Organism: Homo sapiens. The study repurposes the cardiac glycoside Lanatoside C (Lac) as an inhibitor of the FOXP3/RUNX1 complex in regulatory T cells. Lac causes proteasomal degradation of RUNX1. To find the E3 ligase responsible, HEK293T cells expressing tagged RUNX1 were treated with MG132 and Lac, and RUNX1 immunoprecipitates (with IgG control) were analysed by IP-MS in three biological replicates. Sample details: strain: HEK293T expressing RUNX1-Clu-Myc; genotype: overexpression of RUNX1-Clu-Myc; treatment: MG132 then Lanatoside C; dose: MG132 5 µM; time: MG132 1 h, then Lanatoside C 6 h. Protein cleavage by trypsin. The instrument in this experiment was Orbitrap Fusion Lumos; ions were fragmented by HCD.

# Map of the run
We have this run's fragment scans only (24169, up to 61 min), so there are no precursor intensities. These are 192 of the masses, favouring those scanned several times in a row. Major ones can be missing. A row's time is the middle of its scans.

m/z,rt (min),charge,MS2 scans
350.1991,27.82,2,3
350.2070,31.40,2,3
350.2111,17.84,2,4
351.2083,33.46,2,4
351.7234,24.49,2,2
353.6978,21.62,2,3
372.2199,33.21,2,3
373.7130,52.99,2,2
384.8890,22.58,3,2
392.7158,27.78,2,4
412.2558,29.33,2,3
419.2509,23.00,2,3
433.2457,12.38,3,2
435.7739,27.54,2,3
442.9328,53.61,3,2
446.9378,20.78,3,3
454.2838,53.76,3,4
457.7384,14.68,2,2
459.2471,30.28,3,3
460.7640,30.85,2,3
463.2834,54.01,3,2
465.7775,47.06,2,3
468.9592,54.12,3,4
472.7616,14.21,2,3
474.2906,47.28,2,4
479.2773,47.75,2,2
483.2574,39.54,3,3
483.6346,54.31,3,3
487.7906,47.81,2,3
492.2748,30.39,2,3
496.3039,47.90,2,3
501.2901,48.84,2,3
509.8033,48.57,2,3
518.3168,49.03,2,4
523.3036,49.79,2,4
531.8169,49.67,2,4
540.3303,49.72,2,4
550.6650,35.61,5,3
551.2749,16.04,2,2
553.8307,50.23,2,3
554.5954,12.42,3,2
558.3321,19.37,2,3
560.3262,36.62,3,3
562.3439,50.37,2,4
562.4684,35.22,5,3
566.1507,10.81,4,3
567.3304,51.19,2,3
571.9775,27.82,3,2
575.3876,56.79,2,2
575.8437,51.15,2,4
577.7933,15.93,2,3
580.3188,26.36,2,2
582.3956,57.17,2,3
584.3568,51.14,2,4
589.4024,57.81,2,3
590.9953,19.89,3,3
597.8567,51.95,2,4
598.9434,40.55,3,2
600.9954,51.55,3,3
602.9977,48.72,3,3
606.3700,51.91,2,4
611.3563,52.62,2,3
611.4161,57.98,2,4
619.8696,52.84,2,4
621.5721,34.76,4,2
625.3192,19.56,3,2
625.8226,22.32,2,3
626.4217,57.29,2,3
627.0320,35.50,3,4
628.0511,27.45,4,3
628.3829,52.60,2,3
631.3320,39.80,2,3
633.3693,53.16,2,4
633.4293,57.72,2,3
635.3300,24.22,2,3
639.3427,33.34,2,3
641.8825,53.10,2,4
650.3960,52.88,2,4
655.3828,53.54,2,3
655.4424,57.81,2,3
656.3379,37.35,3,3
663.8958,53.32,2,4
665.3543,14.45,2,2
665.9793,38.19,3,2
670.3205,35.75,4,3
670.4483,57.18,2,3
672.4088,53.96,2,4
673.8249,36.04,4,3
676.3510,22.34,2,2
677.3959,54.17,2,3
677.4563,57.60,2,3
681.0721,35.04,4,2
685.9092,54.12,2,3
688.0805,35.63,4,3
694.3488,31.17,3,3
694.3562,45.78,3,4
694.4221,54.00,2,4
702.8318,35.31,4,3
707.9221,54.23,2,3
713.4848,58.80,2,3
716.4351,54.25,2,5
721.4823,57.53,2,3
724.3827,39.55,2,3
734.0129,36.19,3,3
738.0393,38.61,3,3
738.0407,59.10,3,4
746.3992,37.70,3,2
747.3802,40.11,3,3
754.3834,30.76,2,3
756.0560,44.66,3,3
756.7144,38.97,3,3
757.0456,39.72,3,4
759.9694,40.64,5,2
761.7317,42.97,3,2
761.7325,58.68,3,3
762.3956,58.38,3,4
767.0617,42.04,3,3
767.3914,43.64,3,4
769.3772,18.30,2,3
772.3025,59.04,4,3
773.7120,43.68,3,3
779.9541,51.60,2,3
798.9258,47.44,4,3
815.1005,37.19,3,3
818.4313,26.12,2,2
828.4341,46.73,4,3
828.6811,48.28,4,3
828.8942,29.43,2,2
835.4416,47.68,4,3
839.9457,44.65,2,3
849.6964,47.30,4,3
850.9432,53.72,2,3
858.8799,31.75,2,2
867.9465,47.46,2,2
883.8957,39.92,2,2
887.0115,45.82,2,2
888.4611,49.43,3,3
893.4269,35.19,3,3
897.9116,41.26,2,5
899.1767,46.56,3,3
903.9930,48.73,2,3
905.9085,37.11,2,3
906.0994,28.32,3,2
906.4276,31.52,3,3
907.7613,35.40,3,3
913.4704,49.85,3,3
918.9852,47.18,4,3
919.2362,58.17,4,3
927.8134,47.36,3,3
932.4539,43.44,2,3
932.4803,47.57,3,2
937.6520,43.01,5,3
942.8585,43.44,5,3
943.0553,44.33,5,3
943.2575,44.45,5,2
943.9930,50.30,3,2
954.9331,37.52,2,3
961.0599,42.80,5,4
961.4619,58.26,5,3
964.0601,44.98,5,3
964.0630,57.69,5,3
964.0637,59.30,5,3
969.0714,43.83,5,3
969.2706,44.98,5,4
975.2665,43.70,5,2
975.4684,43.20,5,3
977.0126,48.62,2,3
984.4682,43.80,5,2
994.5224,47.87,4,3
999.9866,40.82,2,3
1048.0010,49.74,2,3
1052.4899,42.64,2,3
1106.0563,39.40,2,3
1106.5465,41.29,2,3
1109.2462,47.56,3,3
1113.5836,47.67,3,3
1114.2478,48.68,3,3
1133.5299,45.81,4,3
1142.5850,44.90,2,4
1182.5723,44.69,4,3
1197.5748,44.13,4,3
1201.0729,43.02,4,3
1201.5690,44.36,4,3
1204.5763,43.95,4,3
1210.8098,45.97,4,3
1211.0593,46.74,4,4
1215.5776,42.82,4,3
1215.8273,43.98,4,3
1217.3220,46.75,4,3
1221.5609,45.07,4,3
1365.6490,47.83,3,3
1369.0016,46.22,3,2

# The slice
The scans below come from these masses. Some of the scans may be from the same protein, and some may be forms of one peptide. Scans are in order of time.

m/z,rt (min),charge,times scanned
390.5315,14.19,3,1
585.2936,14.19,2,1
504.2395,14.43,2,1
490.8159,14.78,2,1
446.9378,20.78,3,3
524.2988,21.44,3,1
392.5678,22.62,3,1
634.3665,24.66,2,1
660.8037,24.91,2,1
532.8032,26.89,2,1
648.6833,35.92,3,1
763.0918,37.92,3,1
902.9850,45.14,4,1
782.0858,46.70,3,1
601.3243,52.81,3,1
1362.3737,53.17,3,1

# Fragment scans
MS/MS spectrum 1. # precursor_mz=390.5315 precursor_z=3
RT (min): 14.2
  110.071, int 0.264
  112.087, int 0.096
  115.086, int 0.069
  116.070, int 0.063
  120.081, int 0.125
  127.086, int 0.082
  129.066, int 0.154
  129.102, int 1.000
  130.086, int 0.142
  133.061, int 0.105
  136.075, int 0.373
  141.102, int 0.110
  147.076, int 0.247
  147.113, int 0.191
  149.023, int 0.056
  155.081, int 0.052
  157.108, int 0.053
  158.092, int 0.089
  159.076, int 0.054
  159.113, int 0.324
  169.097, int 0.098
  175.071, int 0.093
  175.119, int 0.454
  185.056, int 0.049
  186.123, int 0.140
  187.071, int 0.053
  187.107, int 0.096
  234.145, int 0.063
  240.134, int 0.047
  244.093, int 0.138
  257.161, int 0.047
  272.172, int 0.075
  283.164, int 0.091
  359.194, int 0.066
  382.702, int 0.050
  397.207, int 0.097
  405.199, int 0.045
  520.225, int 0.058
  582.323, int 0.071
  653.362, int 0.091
Peak assignments: 147.113: y1 +K, 234.145: y2 +S, 397.207: y3 +Y, 582.323: y5 +GK, 653.362: y6 +A, 175.071: b2 +SS, 129.102: y1-H2O, 130.086: y1-NH3, 382.702: y7-NH3(2+), 147.076: a2, 257.161: internal AGK, 136.075: Y immonium
Hits:
1. SSVDQAGKYSK (secure)
Protein: U3 small nucleolar ribonucleoprotein protein MPP10 (MPHOSPH10, O00566)

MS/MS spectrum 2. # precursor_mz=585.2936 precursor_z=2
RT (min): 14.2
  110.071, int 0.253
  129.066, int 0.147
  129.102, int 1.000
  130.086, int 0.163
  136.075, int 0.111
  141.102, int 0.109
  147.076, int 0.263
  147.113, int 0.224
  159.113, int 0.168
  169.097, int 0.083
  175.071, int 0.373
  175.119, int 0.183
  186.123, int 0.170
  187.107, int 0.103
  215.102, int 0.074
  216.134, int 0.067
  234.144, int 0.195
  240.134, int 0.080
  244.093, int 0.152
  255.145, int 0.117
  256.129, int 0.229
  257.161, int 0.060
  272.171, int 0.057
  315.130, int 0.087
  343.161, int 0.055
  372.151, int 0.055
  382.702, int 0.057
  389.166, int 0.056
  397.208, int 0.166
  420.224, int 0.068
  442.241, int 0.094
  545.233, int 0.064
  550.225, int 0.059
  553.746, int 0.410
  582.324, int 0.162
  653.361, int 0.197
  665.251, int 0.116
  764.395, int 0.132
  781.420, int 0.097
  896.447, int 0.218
The same neutral mass as scan 1, in a different charge state and at about the same time. Shared peaks include scan 1's b2, y1, y2, y3, y5 and y6.
Peak assignments: 147.113: y1 +K, 234.144: y2 +S, 397.208: y3 +Y, 582.324: y5 +GK, 653.361: y6 +A, 781.420: y7 +Q, 896.447: y8 +D, 175.071: b2 +SS, 389.166: b4 +VD, 129.102: y1-H2O, 130.086: y1-NH3, 216.134: y2-H2O, 764.395: y7-NH3, 382.702: y7-NH3(2+), 256.129: b3-H2O, 147.076: a2, 129.066: internal AG, 159.113: internal SV-CO, 169.097: internal SV-H2O, 186.123: internal GK, 187.107: internal SV, 215.102: internal VD, 244.093: internal DQ, 257.161: internal AGK, 315.130: internal DQA, 343.161: internal VDQ, 372.151: internal DQAG, 420.224: internal AGKY, 136.075: Y immonium
Hits:
1. SSVDQAGKYSK (secure)
Protein: U3 small nucleolar ribonucleoprotein protein MPP10 (MPHOSPH10, O00566)

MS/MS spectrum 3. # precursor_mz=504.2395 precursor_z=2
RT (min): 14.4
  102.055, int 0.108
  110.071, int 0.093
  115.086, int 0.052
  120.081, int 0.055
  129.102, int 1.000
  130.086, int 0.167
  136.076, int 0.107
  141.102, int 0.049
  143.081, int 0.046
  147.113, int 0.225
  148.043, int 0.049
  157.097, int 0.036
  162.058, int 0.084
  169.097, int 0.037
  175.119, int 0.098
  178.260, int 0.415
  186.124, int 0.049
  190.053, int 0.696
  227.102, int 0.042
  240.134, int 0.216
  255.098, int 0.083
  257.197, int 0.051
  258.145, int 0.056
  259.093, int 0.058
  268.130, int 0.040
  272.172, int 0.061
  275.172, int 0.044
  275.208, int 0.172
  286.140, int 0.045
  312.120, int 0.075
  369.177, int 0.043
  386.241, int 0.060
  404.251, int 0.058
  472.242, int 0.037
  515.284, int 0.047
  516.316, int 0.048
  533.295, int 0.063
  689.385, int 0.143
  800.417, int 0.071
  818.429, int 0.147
Peak assignments: 147.113: y1 +K, 275.208: y2 +K, 404.251: y3 +E, 533.295: y4 +E, 689.385: y6 +GV, 818.429: y7 +E, 190.053: b1 +[+42.0106]-M[+15.9949], 129.102: y1-H2O, 130.086: y1-NH3, 257.197: y2-H2O, 386.241: y3-H2O, 515.284: y4-H2O, 258.145: y4-H2O(2+), 800.417: y7-H2O, 255.098: b2-CH4SO, 312.120: b3-CH4SO, 162.058: a1, 472.242: parent-CH4SO(2+), 268.130: internal EGV-H2O, 286.140: internal EGV, 102.055: E immonium
Hits:
1. [+42.0106]-M[+15.9949]EGVEEKK (secure)
Protein: Large ribosomal subunit protein uL30 (RPL7, P18124)

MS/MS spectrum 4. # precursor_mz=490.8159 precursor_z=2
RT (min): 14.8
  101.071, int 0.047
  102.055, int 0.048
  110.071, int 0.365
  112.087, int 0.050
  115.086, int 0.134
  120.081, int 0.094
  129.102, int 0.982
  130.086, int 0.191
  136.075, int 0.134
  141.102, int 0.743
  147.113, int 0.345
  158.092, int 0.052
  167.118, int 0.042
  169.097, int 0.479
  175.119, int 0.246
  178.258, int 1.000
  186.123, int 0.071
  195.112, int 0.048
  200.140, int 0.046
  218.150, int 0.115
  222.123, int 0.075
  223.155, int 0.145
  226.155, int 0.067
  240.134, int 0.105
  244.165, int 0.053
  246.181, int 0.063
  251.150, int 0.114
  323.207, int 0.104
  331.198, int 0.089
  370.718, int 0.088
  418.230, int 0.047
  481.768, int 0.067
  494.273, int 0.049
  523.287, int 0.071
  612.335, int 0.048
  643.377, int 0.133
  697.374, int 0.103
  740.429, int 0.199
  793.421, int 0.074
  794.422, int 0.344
Peak assignments: 147.113: y1 +K, 246.181: y2 +V, 251.150: b2 +HL, 494.273: b4 +KD, 129.102: y1-H2O, 130.086: y1-NH3, 223.155: a2, 110.071: H immonium
Hits:
1. HLKDIKVK (secure)
Protein: Nucleosome assembly protein 1-like 1 (NAP1L1, P55209)

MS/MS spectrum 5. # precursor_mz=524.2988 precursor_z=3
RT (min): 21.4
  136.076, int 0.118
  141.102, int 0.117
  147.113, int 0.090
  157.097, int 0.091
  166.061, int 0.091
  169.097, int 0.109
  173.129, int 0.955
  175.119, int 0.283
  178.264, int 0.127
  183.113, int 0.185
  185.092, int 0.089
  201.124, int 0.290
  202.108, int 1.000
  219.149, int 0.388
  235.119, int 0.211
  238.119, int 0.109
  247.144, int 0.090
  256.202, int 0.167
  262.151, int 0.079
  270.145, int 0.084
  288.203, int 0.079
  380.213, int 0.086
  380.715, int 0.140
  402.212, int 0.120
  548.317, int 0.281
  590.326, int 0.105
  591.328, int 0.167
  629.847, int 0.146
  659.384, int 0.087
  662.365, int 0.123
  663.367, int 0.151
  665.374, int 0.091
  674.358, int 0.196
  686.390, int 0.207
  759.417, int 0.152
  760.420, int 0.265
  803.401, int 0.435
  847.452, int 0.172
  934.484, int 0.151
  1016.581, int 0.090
Peak assignments: 175.119: y1 +R, 548.317: y9(2+), 665.374: y11(2+) +PH
Hits:
1. LQPHPQLSPEIRR (probable)
Protein: Bystin (BYSL, Q13895)

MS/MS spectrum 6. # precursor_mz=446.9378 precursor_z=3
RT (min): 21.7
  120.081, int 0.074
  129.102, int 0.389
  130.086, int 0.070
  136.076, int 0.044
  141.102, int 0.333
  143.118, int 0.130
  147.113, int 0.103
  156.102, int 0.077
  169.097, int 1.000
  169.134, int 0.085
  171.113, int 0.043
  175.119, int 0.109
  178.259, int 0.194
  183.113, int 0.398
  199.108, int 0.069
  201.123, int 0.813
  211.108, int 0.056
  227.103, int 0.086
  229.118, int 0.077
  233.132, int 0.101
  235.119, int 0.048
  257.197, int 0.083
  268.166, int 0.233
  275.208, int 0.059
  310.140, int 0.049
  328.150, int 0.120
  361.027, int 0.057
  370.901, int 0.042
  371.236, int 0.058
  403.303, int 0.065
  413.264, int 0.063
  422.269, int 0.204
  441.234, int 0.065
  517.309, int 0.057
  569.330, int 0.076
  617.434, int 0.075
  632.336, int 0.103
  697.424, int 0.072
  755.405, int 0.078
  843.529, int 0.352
Peak assignments: 147.113: y1 +K, 275.208: y2 +K, 403.303: y3 +K, 617.434: y5 +TL, 843.529: y7 +PE, 422.269: y7(2+), 370.901: y10(3+) +PAV, 229.118: b2 +EV, 129.102: y1-H2O, 130.086: y1-NH3, 257.197: y2-H2O, 413.264: y7-H2O(2+), 211.108: b2-H2O, 201.123: a2, 268.166: internal VPA, 310.140: internal PET-H2O, 328.150: internal PET, 441.234: internal PETL, 569.330: internal PETLK, 697.424: internal PETLKK, 371.236: y10(3+) isotope
Hits:
1. EVPAVPETLKKK (secure)
Protein: Large ribosomal subunit protein uL30 (RPL7, P18124)

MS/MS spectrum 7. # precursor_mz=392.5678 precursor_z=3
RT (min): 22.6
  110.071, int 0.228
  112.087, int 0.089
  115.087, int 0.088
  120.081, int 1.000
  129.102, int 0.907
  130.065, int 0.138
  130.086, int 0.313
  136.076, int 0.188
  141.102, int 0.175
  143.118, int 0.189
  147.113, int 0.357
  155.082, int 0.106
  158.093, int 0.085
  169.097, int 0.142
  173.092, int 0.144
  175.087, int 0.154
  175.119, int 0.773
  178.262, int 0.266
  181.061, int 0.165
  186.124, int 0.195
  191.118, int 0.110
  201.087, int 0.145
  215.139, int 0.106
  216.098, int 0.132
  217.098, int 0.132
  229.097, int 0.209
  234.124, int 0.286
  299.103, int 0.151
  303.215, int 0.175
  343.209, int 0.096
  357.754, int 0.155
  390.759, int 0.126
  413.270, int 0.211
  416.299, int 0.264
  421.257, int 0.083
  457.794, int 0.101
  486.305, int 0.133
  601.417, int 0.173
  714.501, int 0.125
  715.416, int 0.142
Peak assignments: 175.119: y1 +R, 303.215: y2 +K, 416.299: y3 +I, 601.417: y4 +K[+57.0215], 714.501: y5 +L, 357.754: y5(2+), 457.794: y7(2+) +AE, 158.093: y1-NH3, 413.270: y6-H2O(2+), 234.124: a2, 112.087: R-NH3 immonium, 120.081: F immonium
Hits:
1. NFAELK[+57.0215]IKR (probable)
Protein: Large ribosomal subunit protein uL30 (RPL7, P18124)

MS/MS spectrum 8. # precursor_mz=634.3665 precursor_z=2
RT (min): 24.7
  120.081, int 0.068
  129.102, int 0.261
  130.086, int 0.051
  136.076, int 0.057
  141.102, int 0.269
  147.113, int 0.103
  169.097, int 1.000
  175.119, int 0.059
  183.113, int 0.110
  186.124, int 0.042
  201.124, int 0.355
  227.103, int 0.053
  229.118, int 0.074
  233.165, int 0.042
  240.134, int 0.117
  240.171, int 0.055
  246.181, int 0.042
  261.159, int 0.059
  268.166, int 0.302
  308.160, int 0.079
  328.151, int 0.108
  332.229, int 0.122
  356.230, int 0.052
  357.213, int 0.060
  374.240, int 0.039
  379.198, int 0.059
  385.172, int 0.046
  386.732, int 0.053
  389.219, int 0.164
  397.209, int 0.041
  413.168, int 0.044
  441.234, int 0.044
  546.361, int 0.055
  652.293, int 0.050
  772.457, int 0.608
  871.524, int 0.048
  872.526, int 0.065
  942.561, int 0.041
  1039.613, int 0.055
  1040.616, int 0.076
Compared with scan 6, the neutral mass is about 71.07 Da lighter. Shared peaks include that scan's b2 and y1. Moved by the same mass, divided by the ion's charge: that scan's y3 to 332.229 (y2 here), y5 to 546.361 (y4 here), y7 to 772.457 (y6 here), y7(2+) to 386.732 (y6(2+) here).
Peak assignments: 147.113: y1 +K, 332.229: y2 +K[+57.0215], 546.361: y4 +TL, 772.457: y6 +PE, 386.732: y6(2+), 871.524: y7 +V, 942.561: y8 +A, 1039.613: y9 +P, 229.118: b2 +EV, 397.209: b4 +PA, 129.102: y1-H2O, 130.086: y1-NH3, 308.160: b3-H2O, 379.198: b4-H2O, 201.124: a2, 268.166: internal VPA, 328.151: internal PET, 441.234: internal PETL
Hits:
1. EVPAVPETLK[+57.0215]K (probable)
Protein: Large ribosomal subunit protein uL30 (RPL7, P18124)

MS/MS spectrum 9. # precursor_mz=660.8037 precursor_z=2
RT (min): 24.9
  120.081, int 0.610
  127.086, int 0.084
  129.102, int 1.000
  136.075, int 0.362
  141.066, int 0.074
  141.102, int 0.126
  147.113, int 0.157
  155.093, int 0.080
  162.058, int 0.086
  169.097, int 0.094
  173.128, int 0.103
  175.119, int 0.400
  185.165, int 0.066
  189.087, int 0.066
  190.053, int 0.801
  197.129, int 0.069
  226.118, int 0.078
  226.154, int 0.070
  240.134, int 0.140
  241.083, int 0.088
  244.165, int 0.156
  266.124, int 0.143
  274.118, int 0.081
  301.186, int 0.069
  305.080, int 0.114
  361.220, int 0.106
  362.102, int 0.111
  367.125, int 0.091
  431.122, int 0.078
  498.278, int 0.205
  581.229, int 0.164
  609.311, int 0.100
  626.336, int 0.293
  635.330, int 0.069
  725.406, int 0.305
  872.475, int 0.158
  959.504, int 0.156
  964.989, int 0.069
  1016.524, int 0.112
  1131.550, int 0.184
Peak assignments: 175.119: y1 +R, 361.220: y3 +SV, 498.278: y4 +H, 626.336: y5 +Q, 725.406: y6 +V, 872.475: y7 +F, 959.504: y8 +S, 1016.524: y9 +G, 1131.550: y10 +D, 190.053: b1 +[+42.0106]-M[+15.9949], 305.080: b2 +D, 362.102: b3 +G, 609.311: y5-NH3, 241.083: b2-CH4SO, 431.122: b4-H2O, 162.058: a1, 266.124: internal QH, 120.081: F immonium
Hits:
1. [+42.0106]-M[+15.9949]DGSFVQHSVR (secure)
Protein: Zinc finger and BTB domain-containing protein 48 (ZBTB48, P10074)

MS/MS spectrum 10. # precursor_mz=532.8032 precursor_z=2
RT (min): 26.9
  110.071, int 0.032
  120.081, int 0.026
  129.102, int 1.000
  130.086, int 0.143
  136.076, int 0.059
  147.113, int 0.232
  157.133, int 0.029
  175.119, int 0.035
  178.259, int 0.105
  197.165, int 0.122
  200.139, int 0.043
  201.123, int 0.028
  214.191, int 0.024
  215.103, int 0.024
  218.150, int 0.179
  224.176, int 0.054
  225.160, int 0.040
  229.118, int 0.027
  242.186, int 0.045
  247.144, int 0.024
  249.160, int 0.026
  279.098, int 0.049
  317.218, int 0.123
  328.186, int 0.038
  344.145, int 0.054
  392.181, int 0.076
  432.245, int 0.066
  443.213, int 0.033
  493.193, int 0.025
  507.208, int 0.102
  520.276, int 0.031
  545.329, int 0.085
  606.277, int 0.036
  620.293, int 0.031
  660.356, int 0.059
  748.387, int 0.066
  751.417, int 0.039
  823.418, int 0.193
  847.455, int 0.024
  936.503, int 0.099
Peak assignments: 147.113: y1 +K, 218.150: y2 +A, 317.218: y3 +V, 432.245: y4 +D, 545.329: y5 +I, 660.356: y6 +D, 823.418: y7 +Y, 936.503: y8 +L, 242.186: b2 +KL, 520.276: b4 +YD, 748.387: b6 +ID, 847.455: b7 +V, 129.102: y1-H2O, 130.086: y1-NH3, 200.139: y2-H2O, 201.123: y2-NH3, 224.176: b2-H2O, 225.160: b2-NH3, 214.191: a2, 215.103: internal DV, 229.118: internal DI, 279.098: internal YD, 328.186: internal IDV, 344.145: internal DID, 392.181: internal LYD, 443.213: internal DIDV, 507.208: internal YDID, 136.076: Y immonium
Hits:
1. KLYDIDVAK (secure)
Protein: Large ribosomal subunit protein uL23 (RPL23A, P62750)

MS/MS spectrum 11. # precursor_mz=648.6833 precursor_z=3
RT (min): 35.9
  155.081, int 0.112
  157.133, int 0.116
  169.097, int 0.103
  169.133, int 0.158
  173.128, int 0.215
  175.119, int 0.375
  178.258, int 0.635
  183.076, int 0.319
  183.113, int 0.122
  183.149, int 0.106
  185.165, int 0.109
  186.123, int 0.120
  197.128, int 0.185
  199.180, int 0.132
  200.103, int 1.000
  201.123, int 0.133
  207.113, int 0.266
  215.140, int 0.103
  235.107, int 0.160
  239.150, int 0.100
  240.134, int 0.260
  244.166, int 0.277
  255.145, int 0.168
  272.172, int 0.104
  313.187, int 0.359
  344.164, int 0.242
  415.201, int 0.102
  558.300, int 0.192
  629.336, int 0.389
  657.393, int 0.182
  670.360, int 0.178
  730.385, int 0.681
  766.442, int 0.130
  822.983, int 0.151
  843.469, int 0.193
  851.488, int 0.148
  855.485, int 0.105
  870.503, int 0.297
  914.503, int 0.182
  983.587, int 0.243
Peak assignments: 175.119: y1 +R, 272.172: y2 +P, 558.300: y5 +TAN, 629.336: y6 +A, 730.385: y7 +T, 843.469: y8 +L, 914.503: y9 +A, 255.145: y2-NH3, 239.150: b2-H2O, 240.134: b2-NH3, 670.360: b6-NH3, 344.164: internal PVM[+15.9949], 415.201: internal PVM[+15.9949]A
Hits:
1. QKFPSVPVM[+15.9949]ALTATANPR (probable)
Protein: RecQ-like DNA helicase BLM (BLM, P54132)

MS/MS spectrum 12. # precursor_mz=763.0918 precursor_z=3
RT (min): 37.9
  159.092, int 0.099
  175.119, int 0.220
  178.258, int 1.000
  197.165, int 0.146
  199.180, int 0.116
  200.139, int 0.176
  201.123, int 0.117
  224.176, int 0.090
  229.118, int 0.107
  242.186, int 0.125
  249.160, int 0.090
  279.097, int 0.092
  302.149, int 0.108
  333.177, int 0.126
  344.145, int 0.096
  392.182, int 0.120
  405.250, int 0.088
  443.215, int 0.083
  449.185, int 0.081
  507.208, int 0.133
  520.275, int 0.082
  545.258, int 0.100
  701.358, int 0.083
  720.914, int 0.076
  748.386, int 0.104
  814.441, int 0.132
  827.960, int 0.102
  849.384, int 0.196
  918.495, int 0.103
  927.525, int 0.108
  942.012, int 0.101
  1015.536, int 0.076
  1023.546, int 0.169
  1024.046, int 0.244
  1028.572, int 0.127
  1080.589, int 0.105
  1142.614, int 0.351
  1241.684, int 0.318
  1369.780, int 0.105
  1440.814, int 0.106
Relative to scan 10, this peptide measures about 1222.66 Da heavier. Shared peaks include scan 10's b2, b4 and b6. Moved by the same mass: that scan's y1 to 1369.780 (y12 here), y2 to 1440.814 (y13 here).
Peak assignments: 333.177: y3 +GEK, 545.258: y5 +PD, 701.358: y6 +R, 814.441: y7 +I, 927.525: y8 +L, 1028.572: y9 +T, 1142.614: y10 +N, 1241.684: y11 +V, 1369.780: y12 +K, 1440.814: y13 +A, 720.914: y13(2+), 827.960: y15(2+) +DV, 942.012: y17(2+) +DI, 1023.546: y18(2+) +Y, 242.186: b2 +KL, 405.250: b3 +Y, 520.275: b4 +D, 748.386: b6 +ID, 918.495: b8 +VA, 224.176: b2-H2O, 200.139: internal AK, 201.123: internal DI-CO, 229.118: internal DI, 279.097: internal YD, 344.145: internal DID, 392.182: internal LYD, 443.215: internal DIDV, 507.208: internal YDID, 1024.046: y18(2+) isotope
Hits:
1. KLYDIDVAKVNTLIRPDGEK (secure)
Protein: Large ribosomal subunit protein uL23 (RPL23A, P62750)

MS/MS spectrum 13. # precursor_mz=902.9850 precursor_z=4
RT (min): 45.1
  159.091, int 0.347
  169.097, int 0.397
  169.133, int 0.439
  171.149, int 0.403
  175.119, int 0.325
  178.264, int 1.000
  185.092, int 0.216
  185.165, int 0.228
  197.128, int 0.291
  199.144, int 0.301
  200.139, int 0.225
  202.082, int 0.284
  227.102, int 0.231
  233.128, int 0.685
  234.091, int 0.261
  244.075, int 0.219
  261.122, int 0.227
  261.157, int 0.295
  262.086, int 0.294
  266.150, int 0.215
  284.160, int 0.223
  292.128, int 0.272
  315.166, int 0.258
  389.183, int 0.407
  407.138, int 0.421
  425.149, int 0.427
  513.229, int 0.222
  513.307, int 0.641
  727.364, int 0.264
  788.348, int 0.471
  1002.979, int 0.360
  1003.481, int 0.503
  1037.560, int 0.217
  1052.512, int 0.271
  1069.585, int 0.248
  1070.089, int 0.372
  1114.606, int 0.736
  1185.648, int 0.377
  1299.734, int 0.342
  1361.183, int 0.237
Peak assignments: 261.157: y2 +NK, 1114.606: y9, 1185.648: y10 +A, 1069.585: y20(2+), 199.144: b2 +VV, 513.307: b5 +SNL, 171.149: a2, 266.150: internal PVS-H2O, 284.160: internal PVS, 315.166: internal SNL, 1070.089: y20(2+) isotope
Hits:
1. VVSNLPAITM[+15.9949]EEVAPVSVSDAALLAPEEIKEKNK with an M+1 precursor (uncertain)
Protein: U3 small nucleolar ribonucleoprotein protein MPP10 (MPHOSPH10, O00566), if the peptide is right

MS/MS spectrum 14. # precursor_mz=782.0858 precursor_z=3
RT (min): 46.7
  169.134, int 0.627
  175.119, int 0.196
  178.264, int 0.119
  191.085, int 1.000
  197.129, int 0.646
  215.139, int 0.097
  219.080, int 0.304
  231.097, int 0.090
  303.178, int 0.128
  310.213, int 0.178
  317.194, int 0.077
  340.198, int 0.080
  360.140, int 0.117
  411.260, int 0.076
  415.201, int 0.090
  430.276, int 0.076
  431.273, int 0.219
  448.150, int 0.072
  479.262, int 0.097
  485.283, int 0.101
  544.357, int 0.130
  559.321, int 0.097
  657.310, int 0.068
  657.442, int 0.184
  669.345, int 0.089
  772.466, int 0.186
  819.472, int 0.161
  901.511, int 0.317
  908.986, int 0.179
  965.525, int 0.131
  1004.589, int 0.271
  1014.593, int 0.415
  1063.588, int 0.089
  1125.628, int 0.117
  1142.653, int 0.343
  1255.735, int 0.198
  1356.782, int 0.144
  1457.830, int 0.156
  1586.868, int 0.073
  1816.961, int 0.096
Peak assignments: 175.119: y1 +R, 303.178: y2 +Q, 431.273: y3 +K, 544.357: y4 +I, 657.442: y5 +I, 772.466: y6 +D, 901.511: y7 +E, 1014.593: y8 +L, 1142.653: y9 +Q, 1255.735: y10 +L, 1356.782: y11 +T, 1457.830: y12 +T, 1586.868: y13 +E, 1816.961: y15 +TE, 908.986: y15(2+), 965.525: y16(2+) +I, 1063.588: y18(2+) +PV, 219.080: b2 +M[+15.9949]A, 415.201: b4 +PV, 1125.628: y9-NH3, 191.085: a2, 169.134: internal PV-CO, 197.129: internal PV, 215.139: internal IT, 231.097: internal TE, 310.213: internal PVI, 360.140: internal TEE, 411.260: internal PVIT, 669.345: internal PVITEE
Hits:
1. M[+15.9949]APVITEETTLQLEDIIKQR (secure)
Protein: U3 small nucleolar ribonucleoprotein protein MPP10 (MPHOSPH10, O00566)

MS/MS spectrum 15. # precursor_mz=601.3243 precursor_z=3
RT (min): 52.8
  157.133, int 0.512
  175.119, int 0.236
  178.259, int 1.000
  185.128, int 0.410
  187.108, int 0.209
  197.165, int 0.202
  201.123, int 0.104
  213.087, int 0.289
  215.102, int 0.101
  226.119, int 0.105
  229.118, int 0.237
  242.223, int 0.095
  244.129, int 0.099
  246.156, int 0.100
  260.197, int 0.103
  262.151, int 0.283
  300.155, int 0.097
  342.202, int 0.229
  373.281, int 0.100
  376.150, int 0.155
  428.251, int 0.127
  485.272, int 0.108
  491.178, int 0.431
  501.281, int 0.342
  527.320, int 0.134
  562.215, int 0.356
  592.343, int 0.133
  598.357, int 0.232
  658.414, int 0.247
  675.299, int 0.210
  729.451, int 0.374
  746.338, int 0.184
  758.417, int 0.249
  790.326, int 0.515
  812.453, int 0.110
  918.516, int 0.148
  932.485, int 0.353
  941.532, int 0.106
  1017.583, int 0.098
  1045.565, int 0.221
Peak assignments: 658.414: y6, 729.451: y7 +A, 185.128: b2 +LA, 675.299: b6, 746.338: b7 +A, 157.133: a2, 300.155: internal DAL, 376.150: internal PDY, 428.251: internal AN[+0.9840]KI, 491.178: internal PDYD, 562.215: internal PDYDA
Hits:
1. LAPDYDALDVAN[+0.9840]KIGII (probable)
Protein: Large ribosomal subunit protein uL23 (RPL23A, P62750)

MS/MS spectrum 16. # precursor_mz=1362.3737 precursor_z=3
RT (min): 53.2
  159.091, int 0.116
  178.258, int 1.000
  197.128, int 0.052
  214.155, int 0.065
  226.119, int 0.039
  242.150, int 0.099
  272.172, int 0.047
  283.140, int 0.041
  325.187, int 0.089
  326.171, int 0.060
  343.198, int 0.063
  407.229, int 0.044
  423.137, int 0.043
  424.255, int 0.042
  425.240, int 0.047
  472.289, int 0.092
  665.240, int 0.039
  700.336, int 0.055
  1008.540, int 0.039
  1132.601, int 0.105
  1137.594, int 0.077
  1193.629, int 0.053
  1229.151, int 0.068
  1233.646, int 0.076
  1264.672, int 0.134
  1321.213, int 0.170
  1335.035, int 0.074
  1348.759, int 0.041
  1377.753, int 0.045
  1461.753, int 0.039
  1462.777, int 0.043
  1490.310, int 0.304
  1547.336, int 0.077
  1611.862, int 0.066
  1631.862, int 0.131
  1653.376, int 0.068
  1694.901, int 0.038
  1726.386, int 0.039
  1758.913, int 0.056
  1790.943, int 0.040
Peak assignments: 272.172: y2 +PR, 472.289: y4 +SL, 1132.601: y10, 1233.646: y11 +T, 1461.753: y13 +VE, 1631.862: y15 +GL, 1008.540: y18(2+) +RLD, 1193.629: y21(2+) +LQE, 1229.151: y22(2+) +A, 1264.672: y23(2+) +A, 1321.213: y24(2+) +L, 1377.753: y25(2+) +I, 1490.310: y27(2+) +PQ, 1547.336: y28(2+) +N, 242.150: b2 +QL, 343.198: b3 +T, 325.187: b3-H2O, 326.171: b3-NH3, 424.255: b4-H2O, 425.240: b4-NH3, 700.336: b6-NH3, 214.155: a2, 226.119: internal PQ, 423.137: internal QM[+15.9949]M[+15.9949]
Hits:
1. QLTVQM[+15.9949]M[+15.9949]QNPQILAALQERLDGLVETPTGYIESLPR (probable)
Protein: Nucleosome assembly protein 1-like 1 (NAP1L1, P55209)

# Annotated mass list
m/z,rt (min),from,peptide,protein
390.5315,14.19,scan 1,SSVDQAGKYSK,MPHOSPH10
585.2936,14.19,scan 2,SSVDQAGKYSK,MPHOSPH10
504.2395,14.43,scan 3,[+42.0106]-M[+15.9949]EGVEEKK,RPL7
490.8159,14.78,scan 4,HLKDIKVK,NAP1L1
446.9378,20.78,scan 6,EVPAVPETLKKK,RPL7
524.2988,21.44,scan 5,LQPHPQLSPEIRR,BYSL
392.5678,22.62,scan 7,NFAELK[+57.0215]IKR,RPL7
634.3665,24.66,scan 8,EVPAVPETLK[+57.0215]K,RPL7
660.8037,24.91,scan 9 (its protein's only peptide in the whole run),[+42.0106]-M[+15.9949]DGSFVQHSVR,ZBTB48 (rests on one peptide)
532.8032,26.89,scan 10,KLYDIDVAK,RPL23A
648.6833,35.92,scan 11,QKFPSVPVM[+15.9949]ALTATANPR,BLM
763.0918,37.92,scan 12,KLYDIDVAKVNTLIRPDGEK,RPL23A
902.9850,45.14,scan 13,VVSNLPAITM[+15.9949]EEVAPVSVSDAALLAPEEIKEKNK with an M+1 precursor (uncertain),"MPHOSPH10, if the peptide is right"
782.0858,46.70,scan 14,M[+15.9949]APVITEETTLQLEDIIKQR,MPHOSPH10
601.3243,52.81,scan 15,LAPDYDALDVAN[+0.9840]KIGII,RPL23A
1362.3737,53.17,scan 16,QLTVQM[+15.9949]M[+15.9949]QNPQILAALQERLDGLVETPTGYIESLPR,NAP1L1

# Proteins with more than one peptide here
- Scans 1, 2 and 14: 2 peptides of U3 small nucleolar ribonucleoprotein protein MPP10 (MPHOSPH10, O00566). These scans cover residues 413-432 and 602-612 of its 681 residues. Scan 13 may belong here too.
- Scans 3, 6, 7 and 8: 4 peptides of Large ribosomal subunit protein uL30 (RPL7, P18124). These scans cover residues 1-8, 10-21 and 24-32 of its 248 residues.
- Scans 4 and 16: 2 peptides of Nucleosome assembly protein 1-like 1 (NAP1L1, P55209). These scans cover residues 37-72 and 195-202 of its 391 residues.
- Scans 10, 12 and 15: 3 peptides of Large ribosomal subunit protein uL23 (RPL23A, P62750). These scans cover residues 115-134 and 140-156 of its 156 residues.